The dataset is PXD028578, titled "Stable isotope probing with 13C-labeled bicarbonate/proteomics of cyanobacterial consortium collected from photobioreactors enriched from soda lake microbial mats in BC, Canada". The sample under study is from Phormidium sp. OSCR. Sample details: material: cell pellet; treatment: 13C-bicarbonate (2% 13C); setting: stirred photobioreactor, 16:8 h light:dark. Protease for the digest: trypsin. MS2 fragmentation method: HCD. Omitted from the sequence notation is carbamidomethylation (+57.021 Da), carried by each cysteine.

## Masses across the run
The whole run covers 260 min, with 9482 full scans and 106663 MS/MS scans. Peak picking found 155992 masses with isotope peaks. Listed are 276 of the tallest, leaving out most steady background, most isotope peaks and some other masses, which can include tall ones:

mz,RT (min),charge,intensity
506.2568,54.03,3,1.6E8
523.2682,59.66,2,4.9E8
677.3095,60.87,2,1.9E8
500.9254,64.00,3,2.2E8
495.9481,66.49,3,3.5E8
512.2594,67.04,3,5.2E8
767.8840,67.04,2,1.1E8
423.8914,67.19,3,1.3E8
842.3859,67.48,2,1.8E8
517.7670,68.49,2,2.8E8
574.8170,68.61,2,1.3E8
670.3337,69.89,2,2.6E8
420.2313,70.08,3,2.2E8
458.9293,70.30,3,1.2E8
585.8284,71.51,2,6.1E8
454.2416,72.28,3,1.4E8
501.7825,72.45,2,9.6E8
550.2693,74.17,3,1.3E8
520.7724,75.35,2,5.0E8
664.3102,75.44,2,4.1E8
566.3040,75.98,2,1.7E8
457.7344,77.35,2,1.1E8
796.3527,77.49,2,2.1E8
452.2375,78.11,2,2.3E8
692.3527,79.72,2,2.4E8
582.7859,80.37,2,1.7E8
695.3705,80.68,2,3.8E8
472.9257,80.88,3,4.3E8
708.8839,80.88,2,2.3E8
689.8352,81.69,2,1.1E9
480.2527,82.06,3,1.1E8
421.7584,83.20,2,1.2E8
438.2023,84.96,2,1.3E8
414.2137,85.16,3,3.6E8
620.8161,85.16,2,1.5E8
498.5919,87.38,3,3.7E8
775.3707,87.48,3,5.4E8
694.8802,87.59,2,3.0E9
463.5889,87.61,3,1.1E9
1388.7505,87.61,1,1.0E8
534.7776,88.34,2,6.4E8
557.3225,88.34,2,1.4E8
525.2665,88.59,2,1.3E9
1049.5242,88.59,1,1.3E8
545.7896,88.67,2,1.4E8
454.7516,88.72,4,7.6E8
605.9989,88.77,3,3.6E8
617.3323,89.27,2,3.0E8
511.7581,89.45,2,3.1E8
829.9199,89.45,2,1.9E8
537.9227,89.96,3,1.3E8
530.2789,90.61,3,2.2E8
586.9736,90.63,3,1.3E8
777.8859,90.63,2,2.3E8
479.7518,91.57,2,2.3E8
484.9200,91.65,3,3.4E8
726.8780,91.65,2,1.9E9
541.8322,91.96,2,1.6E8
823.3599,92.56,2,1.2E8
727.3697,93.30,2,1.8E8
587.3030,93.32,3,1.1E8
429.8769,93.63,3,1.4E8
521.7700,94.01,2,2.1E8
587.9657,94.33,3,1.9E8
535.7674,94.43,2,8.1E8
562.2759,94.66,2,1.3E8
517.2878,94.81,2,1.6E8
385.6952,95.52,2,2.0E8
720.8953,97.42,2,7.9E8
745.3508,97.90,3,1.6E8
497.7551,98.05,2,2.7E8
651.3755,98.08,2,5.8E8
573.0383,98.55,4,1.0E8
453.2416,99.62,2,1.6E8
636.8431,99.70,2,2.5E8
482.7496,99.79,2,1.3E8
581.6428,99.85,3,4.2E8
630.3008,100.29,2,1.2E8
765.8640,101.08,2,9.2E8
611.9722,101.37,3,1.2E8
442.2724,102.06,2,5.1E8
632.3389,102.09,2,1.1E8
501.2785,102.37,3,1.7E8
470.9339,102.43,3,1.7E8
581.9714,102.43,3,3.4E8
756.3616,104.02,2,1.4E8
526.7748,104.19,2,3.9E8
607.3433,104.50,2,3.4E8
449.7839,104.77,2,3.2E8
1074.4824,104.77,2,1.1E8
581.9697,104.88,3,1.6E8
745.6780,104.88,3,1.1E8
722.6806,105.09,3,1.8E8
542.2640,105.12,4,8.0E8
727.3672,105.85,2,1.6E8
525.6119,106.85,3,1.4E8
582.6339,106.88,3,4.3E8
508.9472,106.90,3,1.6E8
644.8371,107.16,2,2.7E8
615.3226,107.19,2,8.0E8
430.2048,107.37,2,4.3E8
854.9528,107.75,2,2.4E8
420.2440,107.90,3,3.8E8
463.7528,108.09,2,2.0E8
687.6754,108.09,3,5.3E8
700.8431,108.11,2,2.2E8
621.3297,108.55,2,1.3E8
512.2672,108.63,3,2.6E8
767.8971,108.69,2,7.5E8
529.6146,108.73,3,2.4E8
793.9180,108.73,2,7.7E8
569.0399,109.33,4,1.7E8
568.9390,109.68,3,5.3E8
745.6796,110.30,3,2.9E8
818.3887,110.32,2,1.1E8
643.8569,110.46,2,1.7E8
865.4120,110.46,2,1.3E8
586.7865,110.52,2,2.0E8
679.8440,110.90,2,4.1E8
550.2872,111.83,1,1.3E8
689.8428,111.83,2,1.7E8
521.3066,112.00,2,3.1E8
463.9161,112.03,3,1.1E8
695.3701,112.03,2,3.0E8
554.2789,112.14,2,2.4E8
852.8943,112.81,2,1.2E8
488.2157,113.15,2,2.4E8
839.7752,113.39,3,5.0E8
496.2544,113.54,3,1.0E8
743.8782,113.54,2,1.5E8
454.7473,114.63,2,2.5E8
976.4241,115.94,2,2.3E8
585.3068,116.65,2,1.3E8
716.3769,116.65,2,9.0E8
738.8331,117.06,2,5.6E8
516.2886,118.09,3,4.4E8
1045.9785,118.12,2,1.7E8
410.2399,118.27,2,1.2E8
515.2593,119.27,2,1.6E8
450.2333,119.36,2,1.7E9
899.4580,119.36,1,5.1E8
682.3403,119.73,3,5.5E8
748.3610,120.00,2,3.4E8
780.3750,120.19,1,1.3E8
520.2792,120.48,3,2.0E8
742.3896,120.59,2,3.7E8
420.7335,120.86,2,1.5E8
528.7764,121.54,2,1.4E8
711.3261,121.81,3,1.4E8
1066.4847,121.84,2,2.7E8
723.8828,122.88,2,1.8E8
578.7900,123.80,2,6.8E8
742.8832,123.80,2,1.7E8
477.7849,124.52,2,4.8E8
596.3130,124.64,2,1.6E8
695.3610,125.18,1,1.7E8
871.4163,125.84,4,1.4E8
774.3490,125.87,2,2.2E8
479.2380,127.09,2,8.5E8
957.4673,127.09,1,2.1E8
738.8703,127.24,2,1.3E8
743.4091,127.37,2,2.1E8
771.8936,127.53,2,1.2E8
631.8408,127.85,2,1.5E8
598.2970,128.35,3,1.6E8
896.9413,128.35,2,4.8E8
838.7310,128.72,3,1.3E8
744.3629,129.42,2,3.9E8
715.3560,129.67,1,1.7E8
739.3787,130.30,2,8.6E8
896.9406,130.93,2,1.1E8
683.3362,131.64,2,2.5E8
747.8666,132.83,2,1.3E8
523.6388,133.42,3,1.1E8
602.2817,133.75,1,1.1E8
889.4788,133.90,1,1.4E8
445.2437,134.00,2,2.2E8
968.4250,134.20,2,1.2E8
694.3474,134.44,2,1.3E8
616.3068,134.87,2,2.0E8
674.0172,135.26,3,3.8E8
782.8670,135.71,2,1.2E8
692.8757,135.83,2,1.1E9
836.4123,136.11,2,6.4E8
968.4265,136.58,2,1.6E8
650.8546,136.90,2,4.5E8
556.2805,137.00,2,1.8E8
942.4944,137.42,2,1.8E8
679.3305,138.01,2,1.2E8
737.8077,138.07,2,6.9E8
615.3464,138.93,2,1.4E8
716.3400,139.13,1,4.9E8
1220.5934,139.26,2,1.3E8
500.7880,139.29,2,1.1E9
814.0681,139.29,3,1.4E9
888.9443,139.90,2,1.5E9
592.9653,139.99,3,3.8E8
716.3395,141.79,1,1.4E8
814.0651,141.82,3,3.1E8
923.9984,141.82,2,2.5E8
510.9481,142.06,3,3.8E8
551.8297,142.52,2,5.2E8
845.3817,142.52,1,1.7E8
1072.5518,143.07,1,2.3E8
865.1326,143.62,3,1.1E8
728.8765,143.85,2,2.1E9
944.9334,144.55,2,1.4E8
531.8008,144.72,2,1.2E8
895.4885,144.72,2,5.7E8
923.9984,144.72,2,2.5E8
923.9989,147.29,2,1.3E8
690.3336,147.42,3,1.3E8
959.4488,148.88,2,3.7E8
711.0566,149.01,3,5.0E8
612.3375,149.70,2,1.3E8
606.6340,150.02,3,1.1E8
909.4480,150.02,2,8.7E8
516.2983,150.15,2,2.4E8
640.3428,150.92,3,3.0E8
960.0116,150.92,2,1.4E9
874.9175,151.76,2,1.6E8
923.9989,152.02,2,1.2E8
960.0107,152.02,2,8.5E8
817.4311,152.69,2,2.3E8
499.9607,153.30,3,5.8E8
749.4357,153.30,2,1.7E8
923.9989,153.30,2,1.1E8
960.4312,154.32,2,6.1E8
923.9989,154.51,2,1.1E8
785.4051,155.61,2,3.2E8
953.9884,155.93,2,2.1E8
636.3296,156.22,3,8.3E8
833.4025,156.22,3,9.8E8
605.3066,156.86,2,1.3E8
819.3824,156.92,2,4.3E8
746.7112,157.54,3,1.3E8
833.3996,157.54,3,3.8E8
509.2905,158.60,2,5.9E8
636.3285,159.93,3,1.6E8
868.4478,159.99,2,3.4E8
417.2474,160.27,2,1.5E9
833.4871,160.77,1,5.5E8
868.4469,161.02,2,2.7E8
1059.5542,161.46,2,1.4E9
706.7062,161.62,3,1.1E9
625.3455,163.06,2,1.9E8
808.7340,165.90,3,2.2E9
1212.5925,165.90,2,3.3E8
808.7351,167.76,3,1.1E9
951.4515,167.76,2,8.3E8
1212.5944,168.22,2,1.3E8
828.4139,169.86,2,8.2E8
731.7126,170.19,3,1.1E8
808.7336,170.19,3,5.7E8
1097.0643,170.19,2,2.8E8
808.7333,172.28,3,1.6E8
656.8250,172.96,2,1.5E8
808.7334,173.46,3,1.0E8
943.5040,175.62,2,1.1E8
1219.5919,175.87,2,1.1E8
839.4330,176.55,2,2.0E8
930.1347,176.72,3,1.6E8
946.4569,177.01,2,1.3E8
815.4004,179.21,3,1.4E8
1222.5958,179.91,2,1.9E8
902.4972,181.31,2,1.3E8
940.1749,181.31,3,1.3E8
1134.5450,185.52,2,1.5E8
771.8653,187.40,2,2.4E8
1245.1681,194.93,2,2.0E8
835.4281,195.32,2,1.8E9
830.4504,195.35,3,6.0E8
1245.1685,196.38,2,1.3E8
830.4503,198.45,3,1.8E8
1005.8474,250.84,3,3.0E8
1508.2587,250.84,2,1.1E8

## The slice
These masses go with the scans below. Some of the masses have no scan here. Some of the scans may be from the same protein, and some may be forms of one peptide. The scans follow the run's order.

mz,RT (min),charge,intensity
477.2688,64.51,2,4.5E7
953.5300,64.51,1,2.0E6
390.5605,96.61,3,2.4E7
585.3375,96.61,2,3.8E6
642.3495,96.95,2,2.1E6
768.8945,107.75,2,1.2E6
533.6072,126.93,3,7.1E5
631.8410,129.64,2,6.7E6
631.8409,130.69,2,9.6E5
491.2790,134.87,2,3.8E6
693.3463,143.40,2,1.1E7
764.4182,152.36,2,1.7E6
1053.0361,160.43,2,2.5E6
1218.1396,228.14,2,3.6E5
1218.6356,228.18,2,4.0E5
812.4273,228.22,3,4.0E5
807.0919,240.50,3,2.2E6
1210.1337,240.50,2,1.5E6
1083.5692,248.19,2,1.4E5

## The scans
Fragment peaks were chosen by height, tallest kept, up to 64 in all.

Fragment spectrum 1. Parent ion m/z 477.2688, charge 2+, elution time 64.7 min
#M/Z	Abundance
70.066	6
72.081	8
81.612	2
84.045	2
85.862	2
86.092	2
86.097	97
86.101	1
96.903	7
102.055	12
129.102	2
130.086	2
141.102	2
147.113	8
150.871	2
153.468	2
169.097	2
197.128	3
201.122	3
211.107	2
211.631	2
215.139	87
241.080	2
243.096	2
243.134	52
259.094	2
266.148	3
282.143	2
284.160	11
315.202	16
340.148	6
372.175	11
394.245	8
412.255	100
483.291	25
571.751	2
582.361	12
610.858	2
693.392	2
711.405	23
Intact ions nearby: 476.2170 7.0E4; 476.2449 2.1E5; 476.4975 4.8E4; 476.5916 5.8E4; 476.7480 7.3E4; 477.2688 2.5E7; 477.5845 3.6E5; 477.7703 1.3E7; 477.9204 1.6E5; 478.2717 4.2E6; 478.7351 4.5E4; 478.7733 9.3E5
Top hit: LEEVAPPAK
Estimated probability: 99%
Not ruled out: n/a
Explained peaks: 147.113 is y1, 315.202 is y3, 412.255 is y4, 483.291 is y5, 582.361 is y6, 711.405 is y7, 243.134 is b2, 372.175 is b3, 129.102 is y1-H2O, 130.086 is y1-NH3, 201.122 is y2-NH3, 394.245 is y4-H2O, 693.392 is y7-H2O, 215.139 is a2, 141.102 is int AP-CO, 169.097 is int AP, 241.080 is int EE-H2O, 259.094 is int EE, 266.148 is int APP, 70.066 is Imm-P, 72.081 is Imm-V, 84.045 is Imm-E-H2O, 86.097 is Imm-L/I, 102.055 is Imm-E

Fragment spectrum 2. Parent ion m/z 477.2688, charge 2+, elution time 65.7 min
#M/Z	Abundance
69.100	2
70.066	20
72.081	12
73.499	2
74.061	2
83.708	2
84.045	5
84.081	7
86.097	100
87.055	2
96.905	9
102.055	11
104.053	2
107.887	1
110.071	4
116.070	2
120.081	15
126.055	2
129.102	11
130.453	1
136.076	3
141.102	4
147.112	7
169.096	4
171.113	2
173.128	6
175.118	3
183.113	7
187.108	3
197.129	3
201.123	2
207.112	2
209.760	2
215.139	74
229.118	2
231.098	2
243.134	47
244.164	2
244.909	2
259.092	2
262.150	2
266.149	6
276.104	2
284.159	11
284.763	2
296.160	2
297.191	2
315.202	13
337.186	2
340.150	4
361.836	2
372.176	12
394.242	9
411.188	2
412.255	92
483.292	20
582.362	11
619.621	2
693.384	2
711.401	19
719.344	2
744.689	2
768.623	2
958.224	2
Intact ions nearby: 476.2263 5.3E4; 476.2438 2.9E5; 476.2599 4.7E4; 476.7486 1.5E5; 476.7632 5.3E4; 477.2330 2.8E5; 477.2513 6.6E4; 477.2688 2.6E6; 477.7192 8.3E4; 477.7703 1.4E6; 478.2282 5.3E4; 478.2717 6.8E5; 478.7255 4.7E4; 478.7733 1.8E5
Same precursor as scan 1. Shared peaks include that scan's b2, b3, y1, y3, y4, y5, y6 and y7.
Top hit: LEEVAPPAK
Estimated probability: 99%
Not ruled out: n/a
Explained peaks: 147.112 is y1, 315.202 is y3, 412.255 is y4, 483.292 is y5, 582.362 is y6, 711.401 is y7, 243.134 is b2, 372.176 is b3, 129.102 is y1-H2O, 201.123 is y2-NH3, 297.191 is y3-H2O, 394.242 is y4-H2O, 215.139 is a2, 141.102 is int AP-CO, 169.096 is int AP, 171.113 is int VA, 229.118 is int EV, 231.098 is int EE-CO, 259.092 is int EE, 266.149 is int APP, 337.186 is int APPA, 70.066 is Imm-P, 72.081 is Imm-V, 84.045 is Imm-E-H2O, 84.081 is Imm-K-NH3, 86.097 is Imm-L/I, 102.055 is Imm-E

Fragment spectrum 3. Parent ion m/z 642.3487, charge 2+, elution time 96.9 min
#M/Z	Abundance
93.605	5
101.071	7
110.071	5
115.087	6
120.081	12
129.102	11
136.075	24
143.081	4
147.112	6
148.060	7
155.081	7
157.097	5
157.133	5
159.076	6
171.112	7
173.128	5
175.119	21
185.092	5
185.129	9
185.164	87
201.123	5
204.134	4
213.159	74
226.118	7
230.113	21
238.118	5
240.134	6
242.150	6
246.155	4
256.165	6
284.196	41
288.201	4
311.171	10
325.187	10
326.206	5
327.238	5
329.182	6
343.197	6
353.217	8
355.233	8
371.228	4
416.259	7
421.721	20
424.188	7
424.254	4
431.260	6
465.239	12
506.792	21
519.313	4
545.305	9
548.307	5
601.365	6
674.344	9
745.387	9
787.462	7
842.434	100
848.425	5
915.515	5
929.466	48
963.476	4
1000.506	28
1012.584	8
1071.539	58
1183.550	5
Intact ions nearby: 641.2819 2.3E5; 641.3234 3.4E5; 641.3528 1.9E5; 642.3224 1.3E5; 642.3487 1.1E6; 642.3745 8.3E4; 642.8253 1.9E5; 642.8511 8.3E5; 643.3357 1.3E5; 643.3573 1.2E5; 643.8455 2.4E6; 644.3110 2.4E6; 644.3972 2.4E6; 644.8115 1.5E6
Top hit: VLAASPAEEAGLR
Estimated probability: 99%
Not ruled out: n/a
Explained peaks: 175.119 is y1, 288.201 is y2, 416.259 is y4, 545.305 is y5, 674.344 is y6, 745.387 is y7, 842.434 is y8, 421.721 is y8++, 929.466 is y9, 465.239 is y9++, 1000.506 is y10, 1071.539 is y11, 213.159 is b2, 284.196 is b3, 355.233 is b4, 424.254 is b5-H2O, 185.164 is a2, 327.238 is a4, 115.087 is int AA-CO, 143.081 is int AA, 157.097 is int SP-CO, 157.133 is int LA-CO, 159.076 is int AS, 171.112 is int GL, 185.092 is int SP, 185.129 is int LA, 230.113 is int AAS, 242.150 is int AGL, 256.165 is int LAA, 343.197 is int LAAS

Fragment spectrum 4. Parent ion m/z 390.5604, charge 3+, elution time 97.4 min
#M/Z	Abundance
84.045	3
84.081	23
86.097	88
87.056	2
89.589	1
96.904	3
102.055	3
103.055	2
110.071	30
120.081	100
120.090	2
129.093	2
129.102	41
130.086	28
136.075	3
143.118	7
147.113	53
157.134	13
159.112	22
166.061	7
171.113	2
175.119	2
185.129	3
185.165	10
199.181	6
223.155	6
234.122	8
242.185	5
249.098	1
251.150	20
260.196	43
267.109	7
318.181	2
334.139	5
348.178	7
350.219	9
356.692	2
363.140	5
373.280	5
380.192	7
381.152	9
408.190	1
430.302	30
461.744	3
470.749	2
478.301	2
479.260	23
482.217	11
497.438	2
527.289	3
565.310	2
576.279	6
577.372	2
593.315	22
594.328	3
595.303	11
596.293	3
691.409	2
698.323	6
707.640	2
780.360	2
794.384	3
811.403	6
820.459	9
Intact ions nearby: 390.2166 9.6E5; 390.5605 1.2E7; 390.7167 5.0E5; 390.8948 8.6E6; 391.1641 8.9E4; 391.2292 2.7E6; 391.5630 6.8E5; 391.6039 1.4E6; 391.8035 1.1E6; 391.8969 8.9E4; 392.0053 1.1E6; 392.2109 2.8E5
Top hit: VLHENFGIIK
Estimated probability: 99%
Not ruled out: n/a
Protein: Glyceraldehyde-3-phosphate dehydrogenase (Osc7112_4898, K9VMK4, Phormidium nigroviride)
Explained peaks: 147.113 is y1, 260.196 is y2, 373.280 is y3, 430.302 is y4, 577.372 is y5, 691.409 is y6, 820.459 is y7, 350.219 is b3, 479.260 is b4, 129.102 is y1-H2O, 130.086 is y1-NH3, 242.185 is y2-H2O, 470.749 is y8-NH3++, 527.289 is y9-NH3++, 576.279 is b5-NH3, 780.360 is b7-NH3, 185.165 is a2, 143.118 is int GI-CO, 171.113 is int GI, 223.155 is int LH-CO, 249.098 is int HE-H2O, 251.150 is int LH, 267.109 is int HE, 318.181 is int FGI, 363.140 is int HEN-H2O, 380.192 is int LHE, 381.152 is int HEN, 84.045 is Imm-E-H2O, 84.081 is Imm-K-NH3, 86.097 is Imm-L/I, 87.056 is Imm-N, 102.055 is Imm-E, 110.071 is Imm-H, 120.081 is Imm-F

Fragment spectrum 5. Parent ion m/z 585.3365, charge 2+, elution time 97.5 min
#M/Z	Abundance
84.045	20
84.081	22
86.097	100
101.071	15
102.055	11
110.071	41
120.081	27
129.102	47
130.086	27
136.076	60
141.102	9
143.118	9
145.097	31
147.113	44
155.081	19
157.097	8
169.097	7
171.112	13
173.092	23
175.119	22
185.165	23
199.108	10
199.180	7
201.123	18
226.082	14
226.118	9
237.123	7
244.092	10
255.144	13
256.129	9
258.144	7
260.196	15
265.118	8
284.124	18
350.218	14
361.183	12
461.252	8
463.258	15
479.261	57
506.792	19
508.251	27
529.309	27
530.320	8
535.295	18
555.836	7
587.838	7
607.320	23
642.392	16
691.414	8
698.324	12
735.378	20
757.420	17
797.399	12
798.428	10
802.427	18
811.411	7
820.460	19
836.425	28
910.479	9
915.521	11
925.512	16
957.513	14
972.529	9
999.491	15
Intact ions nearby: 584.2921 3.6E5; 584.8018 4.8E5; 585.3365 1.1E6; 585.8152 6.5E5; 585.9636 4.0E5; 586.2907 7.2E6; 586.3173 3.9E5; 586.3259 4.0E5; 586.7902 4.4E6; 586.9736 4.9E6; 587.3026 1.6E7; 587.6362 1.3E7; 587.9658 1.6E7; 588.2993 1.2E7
Same neutral mass as scan 4, at another charge and at about the same time. Recurring here: that scan's b3, b4, y1, y2, y6 and y7.
Top hit: VLHENFGIIK
Estimated probability: 99%
Not ruled out: n/a
Protein: Glyceraldehyde-3-phosphate dehydrogenase (Osc7112_4898, K9VMK4, Phormidium nigroviride)
Explained peaks: 147.113 is y1, 260.196 is y2, 691.414 is y6, 820.460 is y7, 957.513 is y8, 350.218 is b3, 479.261 is b4, 797.399 is b7, 910.479 is b8, 129.102 is y1-H2O, 130.086 is y1-NH3, 461.252 is b4-H2O, 185.165 is a2, 84.045 is Imm-E-H2O, 84.081 is Imm-K-NH3, 86.097 is Imm-L/I, 102.055 is Imm-E, 110.071 is Imm-H, 120.081 is Imm-F

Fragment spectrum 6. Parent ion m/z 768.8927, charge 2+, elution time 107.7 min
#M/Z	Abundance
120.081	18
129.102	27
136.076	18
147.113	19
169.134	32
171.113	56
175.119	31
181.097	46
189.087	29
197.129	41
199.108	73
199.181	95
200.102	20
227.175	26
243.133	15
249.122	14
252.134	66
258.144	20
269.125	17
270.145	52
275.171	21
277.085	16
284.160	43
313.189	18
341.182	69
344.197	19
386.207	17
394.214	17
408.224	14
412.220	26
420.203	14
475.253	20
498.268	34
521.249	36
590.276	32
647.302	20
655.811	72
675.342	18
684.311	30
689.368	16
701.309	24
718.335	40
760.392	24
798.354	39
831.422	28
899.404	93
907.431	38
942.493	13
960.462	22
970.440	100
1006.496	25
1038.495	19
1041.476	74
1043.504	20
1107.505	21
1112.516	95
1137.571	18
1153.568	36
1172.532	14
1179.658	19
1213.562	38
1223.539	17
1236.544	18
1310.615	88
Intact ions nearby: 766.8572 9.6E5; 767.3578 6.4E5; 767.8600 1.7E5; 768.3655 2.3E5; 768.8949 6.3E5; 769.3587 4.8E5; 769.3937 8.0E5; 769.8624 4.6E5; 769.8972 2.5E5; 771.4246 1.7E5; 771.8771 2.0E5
Top hit: IIPTAAATNYTMNR
Estimated probability: 99%
Not ruled out: n/a
Explained peaks: 175.119 is y1, 420.203 is y3, 521.249 is y4, 684.311 is y5, 798.354 is y6, 899.404 is y7, 970.440 is y8, 1041.476 is y9, 1112.516 is y10, 1213.562 is y11, 1310.615 is y12, 655.811 is y12++, 227.175 is b2, 647.302 is y12-NH3++, 199.181 is a2, 171.113 is int PT-CO, 181.097 is int PT-H2O, 199.108 is int PT, 252.134 is int PTA-H2O, 270.145 is int PTA, 341.182 is int PTAA, 412.220 is int PTAAA, 136.076 is Imm-Y

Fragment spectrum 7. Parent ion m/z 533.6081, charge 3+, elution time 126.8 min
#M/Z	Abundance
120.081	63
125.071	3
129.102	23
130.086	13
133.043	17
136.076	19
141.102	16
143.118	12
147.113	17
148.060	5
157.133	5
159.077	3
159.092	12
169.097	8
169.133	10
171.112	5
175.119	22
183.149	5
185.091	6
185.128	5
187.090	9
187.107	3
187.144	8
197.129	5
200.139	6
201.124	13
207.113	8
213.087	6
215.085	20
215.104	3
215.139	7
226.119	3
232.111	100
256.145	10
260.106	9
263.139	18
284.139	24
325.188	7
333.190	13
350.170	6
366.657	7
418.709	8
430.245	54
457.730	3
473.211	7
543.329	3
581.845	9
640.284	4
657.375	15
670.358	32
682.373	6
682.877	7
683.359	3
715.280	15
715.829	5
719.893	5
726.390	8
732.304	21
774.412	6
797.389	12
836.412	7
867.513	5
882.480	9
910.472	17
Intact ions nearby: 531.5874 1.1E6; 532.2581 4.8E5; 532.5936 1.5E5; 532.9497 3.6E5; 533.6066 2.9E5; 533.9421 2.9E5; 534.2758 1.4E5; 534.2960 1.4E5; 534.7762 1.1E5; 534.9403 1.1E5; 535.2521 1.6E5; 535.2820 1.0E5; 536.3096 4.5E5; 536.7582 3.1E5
Top hit: CVSDRNPLNLPWK
Estimated probability: 99%
Not ruled out: n/a
Protein: Glyceraldehyde-3-phosphate dehydrogenase (Osc7112_4898, K9VMK4, Phormidium nigroviride)
Explained peaks: 147.113 is y1, 333.190 is y2, 430.245 is y3, 543.329 is y4, 657.375 is y5, 867.513 is y7, 670.358 is y11++, 719.893 is y12++, 260.106 is b2, 732.304 is b6, 366.657 is b6++, 129.102 is y1-H2O, 130.086 is y1-NH3, 207.113 is y3-NH3++, 715.280 is b6-NH3, 133.043 is a1, 232.111 is a2, 169.097 is int VS-H2O, 187.107 is int VS, 256.145 is int PW-CO, 284.139 is int PW, 325.188 is int NPL, 473.211 is int SDRN, 159.092 is Imm-W

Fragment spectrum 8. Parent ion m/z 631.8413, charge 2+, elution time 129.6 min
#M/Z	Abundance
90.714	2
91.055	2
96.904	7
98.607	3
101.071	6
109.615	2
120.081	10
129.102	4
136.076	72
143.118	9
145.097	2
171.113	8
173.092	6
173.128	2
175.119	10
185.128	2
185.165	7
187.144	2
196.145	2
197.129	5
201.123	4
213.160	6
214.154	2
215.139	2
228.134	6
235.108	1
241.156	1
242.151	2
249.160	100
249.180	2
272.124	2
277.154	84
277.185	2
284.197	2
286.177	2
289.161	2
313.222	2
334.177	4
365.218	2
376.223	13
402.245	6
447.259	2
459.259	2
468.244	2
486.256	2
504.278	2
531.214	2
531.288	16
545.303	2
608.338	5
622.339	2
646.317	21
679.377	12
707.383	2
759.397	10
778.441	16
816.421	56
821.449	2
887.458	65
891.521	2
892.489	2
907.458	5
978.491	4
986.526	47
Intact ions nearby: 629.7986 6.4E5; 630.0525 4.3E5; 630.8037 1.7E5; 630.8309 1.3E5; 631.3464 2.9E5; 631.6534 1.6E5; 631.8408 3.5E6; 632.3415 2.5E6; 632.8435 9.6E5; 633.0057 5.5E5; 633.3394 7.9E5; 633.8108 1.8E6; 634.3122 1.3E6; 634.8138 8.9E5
Top hit: YLVAGIDEINR
Estimated probability: 99%
Not ruled out: n/a
Explained peaks: 175.119 is y1, 289.161 is y2, 402.245 is y3, 531.288 is y4, 646.317 is y5, 759.397 is y6, 816.421 is y7, 887.458 is y8, 986.526 is y9, 277.154 is b2, 376.223 is b3, 447.259 is b4, 504.278 is b5, 249.160 is a2, 143.118 is int VA-CO, 171.113 is int VA, 185.165 is int LV-CO, 213.160 is int LV, 228.134 is int IN, 242.151 is int AGI, 284.197 is int LVA, 136.076 is Imm-Y

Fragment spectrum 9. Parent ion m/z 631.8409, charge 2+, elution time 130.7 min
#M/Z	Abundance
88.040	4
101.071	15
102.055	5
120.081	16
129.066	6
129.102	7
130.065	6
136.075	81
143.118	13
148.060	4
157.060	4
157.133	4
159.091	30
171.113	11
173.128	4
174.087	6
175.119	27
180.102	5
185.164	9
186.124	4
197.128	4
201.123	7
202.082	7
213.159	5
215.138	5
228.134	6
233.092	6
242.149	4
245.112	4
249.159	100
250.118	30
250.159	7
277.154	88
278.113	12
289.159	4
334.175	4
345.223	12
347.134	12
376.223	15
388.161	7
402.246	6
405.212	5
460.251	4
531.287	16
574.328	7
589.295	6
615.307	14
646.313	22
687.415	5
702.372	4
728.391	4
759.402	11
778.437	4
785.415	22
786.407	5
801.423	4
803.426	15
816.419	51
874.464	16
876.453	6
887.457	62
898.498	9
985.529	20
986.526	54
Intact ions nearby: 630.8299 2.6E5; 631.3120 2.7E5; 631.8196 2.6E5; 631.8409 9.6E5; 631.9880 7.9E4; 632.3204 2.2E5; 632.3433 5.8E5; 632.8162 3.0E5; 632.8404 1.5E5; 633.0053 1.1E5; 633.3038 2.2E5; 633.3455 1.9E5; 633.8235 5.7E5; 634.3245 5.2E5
Same precursor as scan 8. Recurring here: scan 8's y2, y3, y4, y5, y6, y7, y8 and y9.
Top hit: YLVAGIDEINR
Estimated probability: 99%
Not ruled out: n/a
Explained peaks: 175.119 is y1, 289.159 is y2, 402.246 is y3, 531.287 is y4, 646.313 is y5, 759.402 is y6, 816.419 is y7, 887.457 is y8, 986.526 is y9, 277.154 is b2, 376.223 is b3, 249.159 is a2, 101.071 is int AG-CO, 129.066 is int AG, 143.118 is int VA-CO, 171.113 is int VA, 185.164 is int LV-CO, 213.159 is int LV, 228.134 is int IN, 242.149 is int AGI, 88.040 is Imm-D, 102.055 is Imm-E, 136.075 is Imm-Y

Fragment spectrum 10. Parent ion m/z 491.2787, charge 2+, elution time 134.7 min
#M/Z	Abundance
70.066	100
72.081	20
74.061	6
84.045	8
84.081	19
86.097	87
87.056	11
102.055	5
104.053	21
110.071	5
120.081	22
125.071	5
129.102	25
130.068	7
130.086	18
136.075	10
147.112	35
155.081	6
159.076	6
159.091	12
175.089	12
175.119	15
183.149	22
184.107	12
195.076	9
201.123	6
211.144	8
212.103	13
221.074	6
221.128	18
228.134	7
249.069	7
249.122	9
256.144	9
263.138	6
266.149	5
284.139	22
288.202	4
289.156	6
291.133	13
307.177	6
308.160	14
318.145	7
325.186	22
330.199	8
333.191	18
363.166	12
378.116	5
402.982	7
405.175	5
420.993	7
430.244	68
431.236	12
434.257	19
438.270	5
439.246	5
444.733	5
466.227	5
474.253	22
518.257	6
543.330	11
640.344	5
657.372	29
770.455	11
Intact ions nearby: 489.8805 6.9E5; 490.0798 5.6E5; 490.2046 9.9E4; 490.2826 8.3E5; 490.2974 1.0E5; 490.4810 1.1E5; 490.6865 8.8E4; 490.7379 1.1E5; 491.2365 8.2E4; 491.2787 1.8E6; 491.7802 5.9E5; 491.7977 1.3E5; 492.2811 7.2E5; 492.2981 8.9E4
Relative to scan 7, the neutral mass is about 617.26 Da lighter. The peaks in common include scan 7's y1, y2, y3, y4 and y5.
Top hit: NPLNLPWK
Estimated probability: 99%
Not ruled out: n/a
Protein: Glyceraldehyde-3-phosphate dehydrogenase (Osc7112_4898, K9VMK4, Phormidium nigroviride)
Explained peaks: 147.112 is y1, 333.191 is y2, 430.244 is y3, 543.330 is y4, 657.372 is y5, 770.455 is y6, 434.257 is y7++, 212.103 is b2, 325.186 is b3, 129.102 is y1-H2O, 130.086 is y1-NH3, 640.344 is y5-NH3, 195.076 is b2-NH3, 307.177 is b3-H2O, 308.160 is b3-NH3, 87.056 is a1, 184.107 is a2, 183.149 is int PL-CO, 211.144 is int PL, 228.134 is int LN, 256.144 is int PW-CO, 284.139 is int PW, 438.270 is int PLNL, 70.066 is Imm-P, 84.081 is Imm-K-NH3, 86.097 is Imm-L/I, 159.091 is Imm-W

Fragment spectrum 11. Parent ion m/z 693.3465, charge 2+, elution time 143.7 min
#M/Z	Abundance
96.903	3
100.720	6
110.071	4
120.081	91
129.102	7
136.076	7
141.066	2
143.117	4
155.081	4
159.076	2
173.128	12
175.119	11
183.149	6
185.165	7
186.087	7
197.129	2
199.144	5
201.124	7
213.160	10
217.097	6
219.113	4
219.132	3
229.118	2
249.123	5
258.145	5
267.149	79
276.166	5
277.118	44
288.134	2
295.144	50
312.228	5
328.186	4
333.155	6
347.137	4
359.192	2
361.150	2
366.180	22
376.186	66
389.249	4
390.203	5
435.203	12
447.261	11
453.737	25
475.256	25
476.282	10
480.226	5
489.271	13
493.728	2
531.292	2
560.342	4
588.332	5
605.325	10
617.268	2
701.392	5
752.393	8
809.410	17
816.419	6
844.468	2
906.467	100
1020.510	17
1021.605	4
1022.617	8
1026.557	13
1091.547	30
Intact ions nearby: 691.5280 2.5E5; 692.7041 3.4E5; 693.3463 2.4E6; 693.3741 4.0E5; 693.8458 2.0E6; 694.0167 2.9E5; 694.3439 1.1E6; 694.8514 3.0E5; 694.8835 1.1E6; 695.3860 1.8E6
Top hit: no peptide assigned

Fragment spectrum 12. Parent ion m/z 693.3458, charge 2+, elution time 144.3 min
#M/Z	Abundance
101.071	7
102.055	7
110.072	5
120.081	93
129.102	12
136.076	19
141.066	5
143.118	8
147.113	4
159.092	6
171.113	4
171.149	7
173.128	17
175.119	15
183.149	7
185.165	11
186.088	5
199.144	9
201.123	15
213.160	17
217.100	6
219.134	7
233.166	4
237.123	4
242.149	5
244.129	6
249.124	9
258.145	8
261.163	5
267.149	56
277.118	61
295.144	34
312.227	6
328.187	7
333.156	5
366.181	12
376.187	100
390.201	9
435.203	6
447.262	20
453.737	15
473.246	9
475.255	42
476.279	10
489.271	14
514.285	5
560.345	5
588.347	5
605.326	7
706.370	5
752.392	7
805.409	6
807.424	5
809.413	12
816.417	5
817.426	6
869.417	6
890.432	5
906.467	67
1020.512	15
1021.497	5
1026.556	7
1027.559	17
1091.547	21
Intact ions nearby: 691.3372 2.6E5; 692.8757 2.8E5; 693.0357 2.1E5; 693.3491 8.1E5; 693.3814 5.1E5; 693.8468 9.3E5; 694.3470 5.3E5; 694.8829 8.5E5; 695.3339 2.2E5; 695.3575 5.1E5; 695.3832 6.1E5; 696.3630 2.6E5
Top hit: unassigned

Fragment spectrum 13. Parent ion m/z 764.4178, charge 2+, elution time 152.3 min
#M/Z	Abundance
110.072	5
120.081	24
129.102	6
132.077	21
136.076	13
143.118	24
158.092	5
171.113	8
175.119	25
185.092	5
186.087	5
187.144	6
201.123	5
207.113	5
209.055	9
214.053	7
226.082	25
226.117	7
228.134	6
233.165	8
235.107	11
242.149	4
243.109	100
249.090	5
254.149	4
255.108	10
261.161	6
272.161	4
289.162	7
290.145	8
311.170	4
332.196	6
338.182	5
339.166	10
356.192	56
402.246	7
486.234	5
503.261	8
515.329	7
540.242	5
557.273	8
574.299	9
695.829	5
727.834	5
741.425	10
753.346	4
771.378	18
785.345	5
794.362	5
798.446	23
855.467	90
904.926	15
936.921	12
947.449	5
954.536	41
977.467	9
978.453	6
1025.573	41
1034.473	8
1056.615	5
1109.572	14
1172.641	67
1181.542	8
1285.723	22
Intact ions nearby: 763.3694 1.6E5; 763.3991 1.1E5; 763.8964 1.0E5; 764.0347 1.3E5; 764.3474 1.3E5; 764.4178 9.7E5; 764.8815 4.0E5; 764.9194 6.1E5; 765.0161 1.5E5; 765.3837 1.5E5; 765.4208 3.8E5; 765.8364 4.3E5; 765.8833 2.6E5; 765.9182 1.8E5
Top hit: NQIFAVGGPEILNR
Estimated probability: 99%
Not ruled out: n/a
Explained peaks: 175.119 is y1, 289.162 is y2, 402.246 is y3, 515.329 is y4, 741.425 is y6, 798.446 is y7, 855.467 is y8, 954.536 is y9, 1025.573 is y10, 1172.641 is y11, 1285.723 is y12, 243.109 is b2, 356.192 is b3, 503.261 is b4, 574.299 is b5, 158.092 is y1-NH3, 226.082 is b2-NH3, 338.182 is b3-H2O, 339.166 is b3-NH3, 486.234 is b4-NH3, 557.273 is b5-NH3, 143.118 is int AV-CO, 171.113 is int AV, 228.134 is int LN, 233.165 is int IF-CO, 242.149 is int QI, 261.161 is int IF, 311.170 is int VGGP, 332.196 is int IFA, 120.081 is Imm-F

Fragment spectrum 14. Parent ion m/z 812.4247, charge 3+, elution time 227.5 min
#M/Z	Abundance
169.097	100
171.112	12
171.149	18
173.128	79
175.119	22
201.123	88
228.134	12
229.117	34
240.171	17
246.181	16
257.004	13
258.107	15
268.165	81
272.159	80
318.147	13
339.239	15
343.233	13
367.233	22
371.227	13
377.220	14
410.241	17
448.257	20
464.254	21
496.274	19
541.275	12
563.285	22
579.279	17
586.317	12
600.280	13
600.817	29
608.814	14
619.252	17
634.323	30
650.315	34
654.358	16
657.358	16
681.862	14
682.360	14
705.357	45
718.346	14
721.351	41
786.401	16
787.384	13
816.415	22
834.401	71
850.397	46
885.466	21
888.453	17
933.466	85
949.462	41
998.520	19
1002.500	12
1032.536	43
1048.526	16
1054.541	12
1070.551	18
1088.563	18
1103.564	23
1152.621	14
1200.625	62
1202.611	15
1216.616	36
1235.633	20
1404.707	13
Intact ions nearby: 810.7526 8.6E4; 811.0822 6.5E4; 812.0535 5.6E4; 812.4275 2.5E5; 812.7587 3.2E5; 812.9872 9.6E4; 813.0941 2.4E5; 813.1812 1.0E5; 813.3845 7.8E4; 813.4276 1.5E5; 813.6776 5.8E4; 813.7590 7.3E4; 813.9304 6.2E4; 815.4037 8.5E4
Top hit: SIAVGM[Oxidation]IETLGFPAVVEAADAMVK
Estimated probability: 99%
Not ruled out: n/a
Explained peaks: 246.181 is y2, 377.220 is y3, 448.257 is y4, 563.285 is y5, 634.323 is y6, 705.357 is y7, 834.401 is y8, 933.466 is y9, 1032.536 is y10, 1103.564 is y11, 1200.625 is y12, 600.817 is y12++, 1404.707 is y14, 201.123 is b2, 272.159 is b3, 371.227 is b4, 1088.563 is b11, 1235.633 is b12, 410.241 is b5-H2O, 1070.551 is b11-H2O, 173.128 is a2, 343.233 is a4, 169.097 is int PA, 171.112 is int AV, 228.134 is int AVG, 229.117 is int VE, 258.107 is int AAD, 268.165 is int PAV, 318.147 is int GM[Oxidation]I, 367.233 is int PAVV, 496.274 is int PAVVE

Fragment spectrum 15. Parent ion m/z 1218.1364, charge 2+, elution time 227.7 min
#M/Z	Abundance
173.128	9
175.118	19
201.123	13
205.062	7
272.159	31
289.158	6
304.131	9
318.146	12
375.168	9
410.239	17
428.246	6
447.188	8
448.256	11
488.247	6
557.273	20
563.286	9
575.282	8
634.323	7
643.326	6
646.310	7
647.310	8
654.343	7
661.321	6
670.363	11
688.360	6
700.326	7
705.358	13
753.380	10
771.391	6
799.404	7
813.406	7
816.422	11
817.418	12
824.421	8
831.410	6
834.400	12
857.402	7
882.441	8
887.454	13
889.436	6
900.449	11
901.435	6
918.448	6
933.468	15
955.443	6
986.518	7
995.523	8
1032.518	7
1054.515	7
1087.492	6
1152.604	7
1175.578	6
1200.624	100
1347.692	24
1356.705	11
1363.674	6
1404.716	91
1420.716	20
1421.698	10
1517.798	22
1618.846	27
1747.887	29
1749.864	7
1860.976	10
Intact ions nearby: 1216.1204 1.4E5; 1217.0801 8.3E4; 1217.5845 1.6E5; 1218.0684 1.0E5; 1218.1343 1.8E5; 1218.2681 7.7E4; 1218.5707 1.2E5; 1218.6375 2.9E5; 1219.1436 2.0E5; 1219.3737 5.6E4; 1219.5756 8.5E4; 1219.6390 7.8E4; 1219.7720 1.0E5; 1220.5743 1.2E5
Same neutral mass as scan 14, in a different charge state and at about the same time. The peaks in common include scan 14's y4, y5, y6, y7, y8, y9, y12 and y14.
Top hit: SIAVGM[Oxidation]IETLGFPAVVEAADAMVK
Estimated probability: 99%
Not ruled out: n/a
Explained peaks: 448.256 is y4, 563.286 is y5, 634.323 is y6, 705.358 is y7, 834.400 is y8, 933.468 is y9, 1200.624 is y12, 1347.692 is y13, 1404.716 is y14, 1517.798 is y15, 1618.846 is y16, 1747.887 is y17, 1860.976 is y18, 201.123 is b2, 272.159 is b3, 428.246 is b5, 575.282 is b6, 410.239 is b5-H2O, 557.273 is b6-H2O, 670.363 is b7-H2O, 799.404 is b8-H2O, 900.449 is b9-H2O, 173.128 is a2, 205.062 is int GM[Oxidation], 304.131 is int VGM[Oxidation], 318.146 is int GM[Oxidation]I, 375.168 is int AVGM[Oxidation], 447.188 is int GM[Oxidation]IE

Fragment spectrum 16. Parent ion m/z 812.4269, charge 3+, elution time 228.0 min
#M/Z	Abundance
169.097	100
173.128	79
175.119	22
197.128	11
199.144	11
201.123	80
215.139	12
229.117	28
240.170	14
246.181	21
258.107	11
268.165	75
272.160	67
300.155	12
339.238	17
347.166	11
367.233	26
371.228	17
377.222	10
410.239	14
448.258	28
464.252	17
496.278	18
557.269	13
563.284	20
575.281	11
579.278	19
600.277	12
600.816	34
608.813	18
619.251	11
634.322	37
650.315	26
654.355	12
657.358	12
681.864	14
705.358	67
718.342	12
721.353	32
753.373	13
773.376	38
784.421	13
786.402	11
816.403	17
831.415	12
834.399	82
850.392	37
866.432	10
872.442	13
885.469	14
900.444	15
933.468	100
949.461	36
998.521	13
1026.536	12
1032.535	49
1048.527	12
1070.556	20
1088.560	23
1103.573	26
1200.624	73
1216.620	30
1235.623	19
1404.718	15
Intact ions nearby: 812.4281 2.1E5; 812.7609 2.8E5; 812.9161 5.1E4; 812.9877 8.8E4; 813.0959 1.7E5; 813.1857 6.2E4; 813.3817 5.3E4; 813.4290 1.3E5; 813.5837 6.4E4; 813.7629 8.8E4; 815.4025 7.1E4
The same neutral mass as scan 15, at another charge and at about the same time. Shared peaks include scan 15's y4, y5, y6, y7, y8, y9, y12 and y14.
Top hit: SIAVGM[Oxidation]IETLGFPAVVEAADAMVK
Estimated probability: 99%
Not ruled out: n/a
Explained peaks: 246.181 is y2, 377.222 is y3, 448.258 is y4, 563.284 is y5, 634.322 is y6, 705.358 is y7, 834.399 is y8, 933.468 is y9, 1032.535 is y10, 1103.573 is y11, 1200.624 is y12, 600.816 is y12++, 1404.718 is y14, 201.123 is b2, 272.160 is b3, 371.228 is b4, 575.281 is b6, 1088.560 is b11, 1235.623 is b12, 410.239 is b5-H2O, 557.269 is b6-H2O, 900.444 is b9-H2O, 1070.556 is b11-H2O, 173.128 is a2, 169.097 is int PA, 197.128 is int TL-H2O, 199.144 is int VV, 215.139 is int TL, 229.117 is int VE, 258.107 is int AAD, 268.165 is int PAV, 300.155 is int VEA, 367.233 is int PAVV, 496.278 is int PAVVE

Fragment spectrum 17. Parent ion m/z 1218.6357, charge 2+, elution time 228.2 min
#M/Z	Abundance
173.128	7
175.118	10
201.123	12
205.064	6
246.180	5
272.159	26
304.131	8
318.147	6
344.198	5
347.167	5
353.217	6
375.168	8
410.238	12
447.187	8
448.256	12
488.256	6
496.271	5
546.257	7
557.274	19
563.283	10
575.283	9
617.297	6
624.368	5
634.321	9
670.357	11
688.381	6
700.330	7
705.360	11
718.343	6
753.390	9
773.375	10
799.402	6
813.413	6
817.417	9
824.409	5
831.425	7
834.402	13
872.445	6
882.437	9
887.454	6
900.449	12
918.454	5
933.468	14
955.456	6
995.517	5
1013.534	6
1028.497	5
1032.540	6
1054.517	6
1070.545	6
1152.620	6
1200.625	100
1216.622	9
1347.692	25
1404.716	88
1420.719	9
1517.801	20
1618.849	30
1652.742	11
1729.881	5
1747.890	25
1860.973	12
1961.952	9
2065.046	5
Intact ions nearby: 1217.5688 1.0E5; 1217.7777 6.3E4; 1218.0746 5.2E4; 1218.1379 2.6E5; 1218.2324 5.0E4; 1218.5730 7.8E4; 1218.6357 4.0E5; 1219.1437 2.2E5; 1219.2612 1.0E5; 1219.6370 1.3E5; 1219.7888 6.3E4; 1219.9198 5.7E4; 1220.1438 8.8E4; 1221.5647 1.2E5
Top hit: SIAVGM[Oxidation]IETLGFPAVVEAADAMVK via the M+1 peak
Estimated probability: 99%
Not ruled out: n/a
Explained peaks: 246.180 is y2, 448.256 is y4, 563.283 is y5, 634.321 is y6, 705.360 is y7, 834.402 is y8, 933.468 is y9, 1032.540 is y10, 1200.625 is y12, 1347.692 is y13, 1404.716 is y14, 1517.801 is y15, 1618.849 is y16, 1747.890 is y17, 1860.973 is y18, 2065.046 is y20, 201.123 is b2, 272.159 is b3, 575.283 is b6, 817.417 is b8, 918.454 is b9, 546.257 is y5-NH3, 617.297 is y6-NH3, 1729.881 is y17-H2O, 353.217 is b4-H2O, 410.238 is b5-H2O, 557.274 is b6-H2O, 624.368 is b7-CH4SO, 670.357 is b7-H2O, 799.402 is b8-H2O, 900.449 is b9-H2O, 1013.534 is b10-H2O, 1070.545 is b11-H2O, 173.128 is a2, 205.064 is int GM[Oxidation], 304.131 is int VGM[Oxidation], 318.147 is int GM[Oxidation]I, 375.168 is int AVGM[Oxidation], 447.187 is int GM[Oxidation]IE

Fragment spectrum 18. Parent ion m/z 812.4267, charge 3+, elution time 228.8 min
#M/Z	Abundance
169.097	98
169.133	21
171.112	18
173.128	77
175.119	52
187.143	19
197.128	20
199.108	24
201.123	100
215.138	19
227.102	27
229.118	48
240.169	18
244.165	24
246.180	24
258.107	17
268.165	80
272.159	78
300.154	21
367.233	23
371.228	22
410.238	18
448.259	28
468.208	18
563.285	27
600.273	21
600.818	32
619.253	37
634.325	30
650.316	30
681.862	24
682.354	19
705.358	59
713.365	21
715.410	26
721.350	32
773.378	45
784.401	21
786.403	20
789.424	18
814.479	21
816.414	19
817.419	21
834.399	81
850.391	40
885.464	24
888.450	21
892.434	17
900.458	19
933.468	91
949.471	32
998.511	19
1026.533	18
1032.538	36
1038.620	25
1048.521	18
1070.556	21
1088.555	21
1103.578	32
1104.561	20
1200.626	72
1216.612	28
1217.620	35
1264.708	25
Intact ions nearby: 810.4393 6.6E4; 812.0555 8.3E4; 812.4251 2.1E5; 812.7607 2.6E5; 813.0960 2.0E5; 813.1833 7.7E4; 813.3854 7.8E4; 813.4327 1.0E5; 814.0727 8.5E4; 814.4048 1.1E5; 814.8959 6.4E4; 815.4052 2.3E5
The same neutral mass as scan 15, at another charge. The peaks in common include that scan's b3, y4, y5, y6, y7, y8, y9 and y12.
Top hit: SIAVGM[Oxidation]IETLGFPAVVEAADAMVK
Estimated probability: 99%
Not ruled out: n/a
Explained peaks: 246.180 is y2, 448.259 is y4, 563.285 is y5, 634.325 is y6, 705.358 is y7, 834.399 is y8, 933.468 is y9, 1032.538 is y10, 1103.578 is y11, 1200.626 is y12, 600.818 is y12++, 201.123 is b2, 272.159 is b3, 371.228 is b4, 817.419 is b8, 1088.555 is b11, 410.238 is b5-H2O, 900.458 is b9-H2O, 1070.556 is b11-H2O, 1217.620 is b12-H2O, 173.128 is a2, 244.165 is a3, 169.097 is int PA, 171.112 is int AV, 187.143 is int TL-CO, 197.128 is int TL-H2O, 215.138 is int TL, 229.118 is int VE, 258.107 is int AAD, 268.165 is int PAV, 300.154 is int VEA, 367.233 is int PAVV

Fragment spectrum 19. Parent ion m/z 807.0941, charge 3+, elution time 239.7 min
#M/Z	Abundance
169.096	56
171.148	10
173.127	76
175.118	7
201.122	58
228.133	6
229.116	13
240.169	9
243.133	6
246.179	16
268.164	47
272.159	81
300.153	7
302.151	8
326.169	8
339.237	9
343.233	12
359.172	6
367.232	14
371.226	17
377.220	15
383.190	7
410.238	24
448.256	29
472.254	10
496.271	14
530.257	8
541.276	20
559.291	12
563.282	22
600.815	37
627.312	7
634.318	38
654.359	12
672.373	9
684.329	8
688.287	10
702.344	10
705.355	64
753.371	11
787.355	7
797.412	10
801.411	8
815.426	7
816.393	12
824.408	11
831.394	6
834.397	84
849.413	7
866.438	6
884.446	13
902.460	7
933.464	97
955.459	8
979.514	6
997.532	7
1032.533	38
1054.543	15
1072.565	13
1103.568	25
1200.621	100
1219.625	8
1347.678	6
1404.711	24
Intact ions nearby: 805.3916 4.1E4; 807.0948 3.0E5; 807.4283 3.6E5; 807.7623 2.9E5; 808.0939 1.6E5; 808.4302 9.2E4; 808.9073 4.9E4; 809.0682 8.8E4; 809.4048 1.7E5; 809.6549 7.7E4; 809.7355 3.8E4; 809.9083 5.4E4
Compared with scan 14, the neutral mass is about 15.99 Da lighter. The peaks in common include that scan's y7, y8, y9, y10, y11, y12, y12++ and y14. Moved by the same mass: that scan's b11 to 1072.565, b12 to 1219.625.
Top hit: SIAVGMIETLGFPAVVEAADAMVK
Estimated probability: 99%
Not ruled out: n/a
Explained peaks: 246.179 is y2, 377.220 is y3, 448.256 is y4, 563.282 is y5, 634.318 is y6, 705.355 is y7, 834.397 is y8, 933.464 is y9, 1032.533 is y10, 1103.568 is y11, 1200.621 is y12, 600.815 is y12++, 1347.678 is y13, 1404.711 is y14, 201.122 is b2, 272.159 is b3, 371.226 is b4, 559.291 is b6, 672.373 is b7, 801.411 is b8, 902.460 is b9, 1072.565 is b11, 1219.625 is b12, 816.393 is y8-H2O, 410.238 is b5-H2O, 541.276 is b6-H2O, 654.359 is b7-H2O, 884.446 is b9-H2O, 997.532 is b10-H2O, 173.127 is a2, 343.233 is a4, 169.096 is int PA, 228.133 is int AVG, 229.116 is int VE, 243.133 is int IE, 268.164 is int PAV, 300.153 is int VEA, 302.151 is int GMI, 359.172 is int AVGM, 367.232 is int PAVV, 496.271 is int PAVVE

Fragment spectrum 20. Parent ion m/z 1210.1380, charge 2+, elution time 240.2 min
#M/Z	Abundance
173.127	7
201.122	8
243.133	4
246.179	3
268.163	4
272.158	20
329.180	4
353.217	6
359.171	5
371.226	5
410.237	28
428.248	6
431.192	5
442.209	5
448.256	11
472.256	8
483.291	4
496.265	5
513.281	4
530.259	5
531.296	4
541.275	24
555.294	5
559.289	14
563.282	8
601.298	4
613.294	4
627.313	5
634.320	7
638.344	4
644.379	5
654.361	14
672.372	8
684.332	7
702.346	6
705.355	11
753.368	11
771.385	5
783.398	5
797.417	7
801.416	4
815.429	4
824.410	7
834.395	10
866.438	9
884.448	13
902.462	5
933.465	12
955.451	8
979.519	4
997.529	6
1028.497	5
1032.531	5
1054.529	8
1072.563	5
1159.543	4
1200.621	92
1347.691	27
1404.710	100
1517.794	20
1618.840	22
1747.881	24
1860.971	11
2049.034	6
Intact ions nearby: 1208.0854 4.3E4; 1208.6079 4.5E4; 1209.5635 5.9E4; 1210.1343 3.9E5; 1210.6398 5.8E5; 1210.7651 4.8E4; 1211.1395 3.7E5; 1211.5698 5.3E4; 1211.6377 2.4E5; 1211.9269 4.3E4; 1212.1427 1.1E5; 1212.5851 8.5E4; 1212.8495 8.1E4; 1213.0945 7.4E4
The same neutral mass as scan 19, in a different charge state. The peaks in common include that scan's y6, y7, y8, y9, y10, y12, y13 and y14.
Top hit: SIAVGMIETLGFPAVVEAADAMVK
Estimated probability: 99%
Not ruled out: n/a
Explained peaks: 246.179 is y2, 448.256 is y4, 563.282 is y5, 634.320 is y6, 705.355 is y7, 834.395 is y8, 933.465 is y9, 1032.531 is y10, 1200.621 is y12, 1347.691 is y13, 1404.710 is y14, 1517.794 is y15, 1618.840 is y16, 1747.881 is y17, 1860.971 is y18, 2049.034 is y20, 201.122 is b2, 272.158 is b3, 371.226 is b4, 428.248 is b5, 559.289 is b6, 672.372 is b7, 801.416 is b8, 902.462 is b9, 1072.563 is b11, 353.217 is b4-H2O, 410.237 is b5-H2O, 541.275 is b6-H2O, 654.361 is b7-H2O, 783.398 is b8-H2O, 884.448 is b9-H2O, 997.529 is b10-H2O, 173.127 is a2, 531.296 is a6, 644.379 is a7, 243.133 is int IE, 268.163 is int PAV, 359.171 is int AVGM, 431.192 is int GMIE

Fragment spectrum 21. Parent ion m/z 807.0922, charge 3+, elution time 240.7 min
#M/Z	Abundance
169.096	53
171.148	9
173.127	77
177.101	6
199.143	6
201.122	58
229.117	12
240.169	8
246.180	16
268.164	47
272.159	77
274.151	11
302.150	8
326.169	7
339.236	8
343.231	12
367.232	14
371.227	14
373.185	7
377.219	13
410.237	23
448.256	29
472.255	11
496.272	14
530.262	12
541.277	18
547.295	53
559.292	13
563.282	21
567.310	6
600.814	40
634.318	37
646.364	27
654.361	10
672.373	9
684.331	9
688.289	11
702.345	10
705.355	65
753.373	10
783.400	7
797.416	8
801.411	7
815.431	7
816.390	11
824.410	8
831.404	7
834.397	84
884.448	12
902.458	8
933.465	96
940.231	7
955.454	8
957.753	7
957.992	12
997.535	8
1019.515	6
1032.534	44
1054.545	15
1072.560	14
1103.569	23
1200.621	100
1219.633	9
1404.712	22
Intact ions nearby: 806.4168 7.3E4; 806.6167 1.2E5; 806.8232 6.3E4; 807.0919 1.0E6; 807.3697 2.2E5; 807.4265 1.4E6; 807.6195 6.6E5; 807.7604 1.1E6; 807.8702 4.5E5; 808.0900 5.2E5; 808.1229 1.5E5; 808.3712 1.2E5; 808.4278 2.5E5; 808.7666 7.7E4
Same precursor as scan 19. Recurring here: scan 19's y7, y8, y9, y10, y11, y12, y12++ and y14.
Top hit: SIAVGMIETLGFPAVVEAADAMVK
Estimated probability: 99%
Not ruled out: n/a
Explained peaks: 246.180 is y2, 377.219 is y3, 448.256 is y4, 563.282 is y5, 634.318 is y6, 705.355 is y7, 834.397 is y8, 933.465 is y9, 1032.534 is y10, 1103.569 is y11, 1200.621 is y12, 600.814 is y12++, 1404.712 is y14, 201.122 is b2, 272.159 is b3, 371.227 is b4, 559.292 is b6, 672.373 is b7, 801.411 is b8, 902.458 is b9, 1072.560 is b11, 1219.633 is b12, 816.390 is y8-H2O, 410.237 is b5-H2O, 541.277 is b6-H2O, 654.361 is b7-H2O, 783.400 is b8-H2O, 884.448 is b9-H2O, 997.535 is b10-H2O, 1054.545 is b11-H2O, 173.127 is a2, 343.231 is a4, 169.096 is int PA, 171.148 is int VV-CO, 199.143 is int VV, 229.117 is int VE, 268.164 is int PAV, 302.150 is int GMI, 367.232 is int PAVV, 373.185 is int GFPA, 496.272 is int PAVVE, 567.310 is int PAVVEA

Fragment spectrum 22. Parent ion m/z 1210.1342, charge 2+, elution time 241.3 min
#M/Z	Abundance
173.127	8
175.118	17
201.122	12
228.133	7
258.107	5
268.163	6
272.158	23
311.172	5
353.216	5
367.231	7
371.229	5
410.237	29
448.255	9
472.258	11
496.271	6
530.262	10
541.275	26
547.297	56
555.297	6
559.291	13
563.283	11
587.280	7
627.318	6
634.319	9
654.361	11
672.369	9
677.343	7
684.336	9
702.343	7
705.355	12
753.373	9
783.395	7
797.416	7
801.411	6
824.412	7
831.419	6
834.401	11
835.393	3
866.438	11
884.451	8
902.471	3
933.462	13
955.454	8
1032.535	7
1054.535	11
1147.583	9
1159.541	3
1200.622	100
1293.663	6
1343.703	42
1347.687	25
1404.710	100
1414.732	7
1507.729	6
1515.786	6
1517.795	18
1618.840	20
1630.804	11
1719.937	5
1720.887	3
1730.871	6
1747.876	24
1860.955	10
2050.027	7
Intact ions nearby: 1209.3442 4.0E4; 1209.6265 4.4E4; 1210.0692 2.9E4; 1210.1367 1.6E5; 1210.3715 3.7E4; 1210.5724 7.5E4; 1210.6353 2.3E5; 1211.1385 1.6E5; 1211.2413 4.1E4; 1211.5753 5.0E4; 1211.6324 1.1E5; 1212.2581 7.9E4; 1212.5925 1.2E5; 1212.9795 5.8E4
Same neutral mass as scan 21, in a different charge state. Recurring here: scan 21's y5, y6, y7, y8, y9, y10, y12 and y14.
Top hit: SIAVGMIETLGFPAVVEAADAMVK
Estimated probability: 99%
Not ruled out: n/a
Explained peaks: 448.255 is y4, 563.283 is y5, 634.319 is y6, 705.355 is y7, 834.401 is y8, 933.462 is y9, 1032.535 is y10, 1200.622 is y12, 1347.687 is y13, 1404.710 is y14, 1517.795 is y15, 1618.840 is y16, 1747.876 is y17, 1860.955 is y18, 201.122 is b2, 272.158 is b3, 371.229 is b4, 559.291 is b6, 672.369 is b7, 801.411 is b8, 1730.871 is y17-NH3, 353.216 is b4-H2O, 410.237 is b5-H2O, 541.275 is b6-H2O, 654.361 is b7-H2O, 783.395 is b8-H2O, 884.451 is b9-H2O, 173.127 is a2, 228.133 is int AVG, 258.107 is int AAD, 268.163 is int PAV, 367.231 is int PAVV, 496.271 is int PAVVE

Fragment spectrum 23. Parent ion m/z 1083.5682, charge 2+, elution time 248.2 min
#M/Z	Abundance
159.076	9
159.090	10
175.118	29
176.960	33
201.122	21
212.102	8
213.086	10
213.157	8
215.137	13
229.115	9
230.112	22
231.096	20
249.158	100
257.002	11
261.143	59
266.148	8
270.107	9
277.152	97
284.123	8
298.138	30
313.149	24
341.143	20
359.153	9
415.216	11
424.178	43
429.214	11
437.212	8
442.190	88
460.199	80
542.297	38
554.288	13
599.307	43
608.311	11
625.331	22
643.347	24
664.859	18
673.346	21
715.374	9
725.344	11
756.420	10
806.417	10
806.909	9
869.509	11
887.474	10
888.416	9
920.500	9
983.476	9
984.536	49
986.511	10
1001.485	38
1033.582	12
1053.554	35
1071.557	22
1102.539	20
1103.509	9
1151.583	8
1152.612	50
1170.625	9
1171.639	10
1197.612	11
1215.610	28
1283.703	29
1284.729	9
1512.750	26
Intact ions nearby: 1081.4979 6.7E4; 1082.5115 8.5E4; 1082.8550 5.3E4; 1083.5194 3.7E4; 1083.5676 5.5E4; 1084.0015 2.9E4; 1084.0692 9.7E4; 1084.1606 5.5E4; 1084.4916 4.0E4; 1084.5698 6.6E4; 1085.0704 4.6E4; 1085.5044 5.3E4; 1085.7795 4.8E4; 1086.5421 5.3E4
Top hit: ETGATPPAYITILDSVIYLE
Estimated probability: 90%
Not ruled out: n/a
Explained peaks: 261.143 is y2, 231.096 is b2, 359.153 is b4, 460.199 is b5, 725.344 is b8, 888.416 is b9, 1001.485 is b10, 1102.539 is b11, 1215.610 is b12, 213.086 is b2-H2O, 270.107 is b3-H2O, 341.143 is b4-H2O, 442.190 is b5-H2O, 983.476 is b10-H2O, 1197.612 is b12-H2O, 1512.750 is b15-H2O, 212.102 is int TGA-H2O, 230.112 is int TGA, 266.148 is int PPA, 415.216 is int LDSV, 542.297 is int PPAYI

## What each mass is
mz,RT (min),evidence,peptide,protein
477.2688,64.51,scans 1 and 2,LEEVAPPAK,-
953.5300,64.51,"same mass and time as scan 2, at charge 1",LEEVAPPAK,-
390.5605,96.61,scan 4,VLHENFGIIK,Glyceraldehyde-3-phosphate dehydrogenase (K9VMK4)
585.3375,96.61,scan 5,VLHENFGIIK,Glyceraldehyde-3-phosphate dehydrogenase (K9VMK4)
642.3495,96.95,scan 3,VLAASPAEEAGLR,-
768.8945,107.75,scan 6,IIPTAAATNYTMNR,-
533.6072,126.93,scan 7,CVSDRNPLNLPWK,Glyceraldehyde-3-phosphate dehydrogenase (K9VMK4)
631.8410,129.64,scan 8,YLVAGIDEINR,-
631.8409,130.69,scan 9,YLVAGIDEINR,-
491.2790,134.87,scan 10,NPLNLPWK,Glyceraldehyde-3-phosphate dehydrogenase (K9VMK4)
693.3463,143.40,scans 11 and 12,unlabelled,-
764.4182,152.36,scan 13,NQIFAVGGPEILNR,-
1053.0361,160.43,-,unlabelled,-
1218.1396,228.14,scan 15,SIAVGM[Oxidation]IETLGFPAVVEAADAMVK,-
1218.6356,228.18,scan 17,SIAVGM[Oxidation]IETLGFPAVVEAADAMVK via the M+1 peak,-
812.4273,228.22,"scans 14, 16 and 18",SIAVGM[Oxidation]IETLGFPAVVEAADAMVK,-
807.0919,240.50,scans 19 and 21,SIAVGMIETLGFPAVVEAADAMVK,-
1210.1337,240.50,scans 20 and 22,SIAVGMIETLGFPAVVEAADAMVK,-
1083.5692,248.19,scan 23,ETGATPPAYITILDSVIYLE,-

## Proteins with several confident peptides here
- Scans 4, 5, 7 and 10: 3 peptides of Glyceraldehyde-3-phosphate dehydrogenase (Osc7112_4898, K9VMK4, Phormidium nigroviride). These scans cover residues 76-88 and 166-175 of its 339 residues.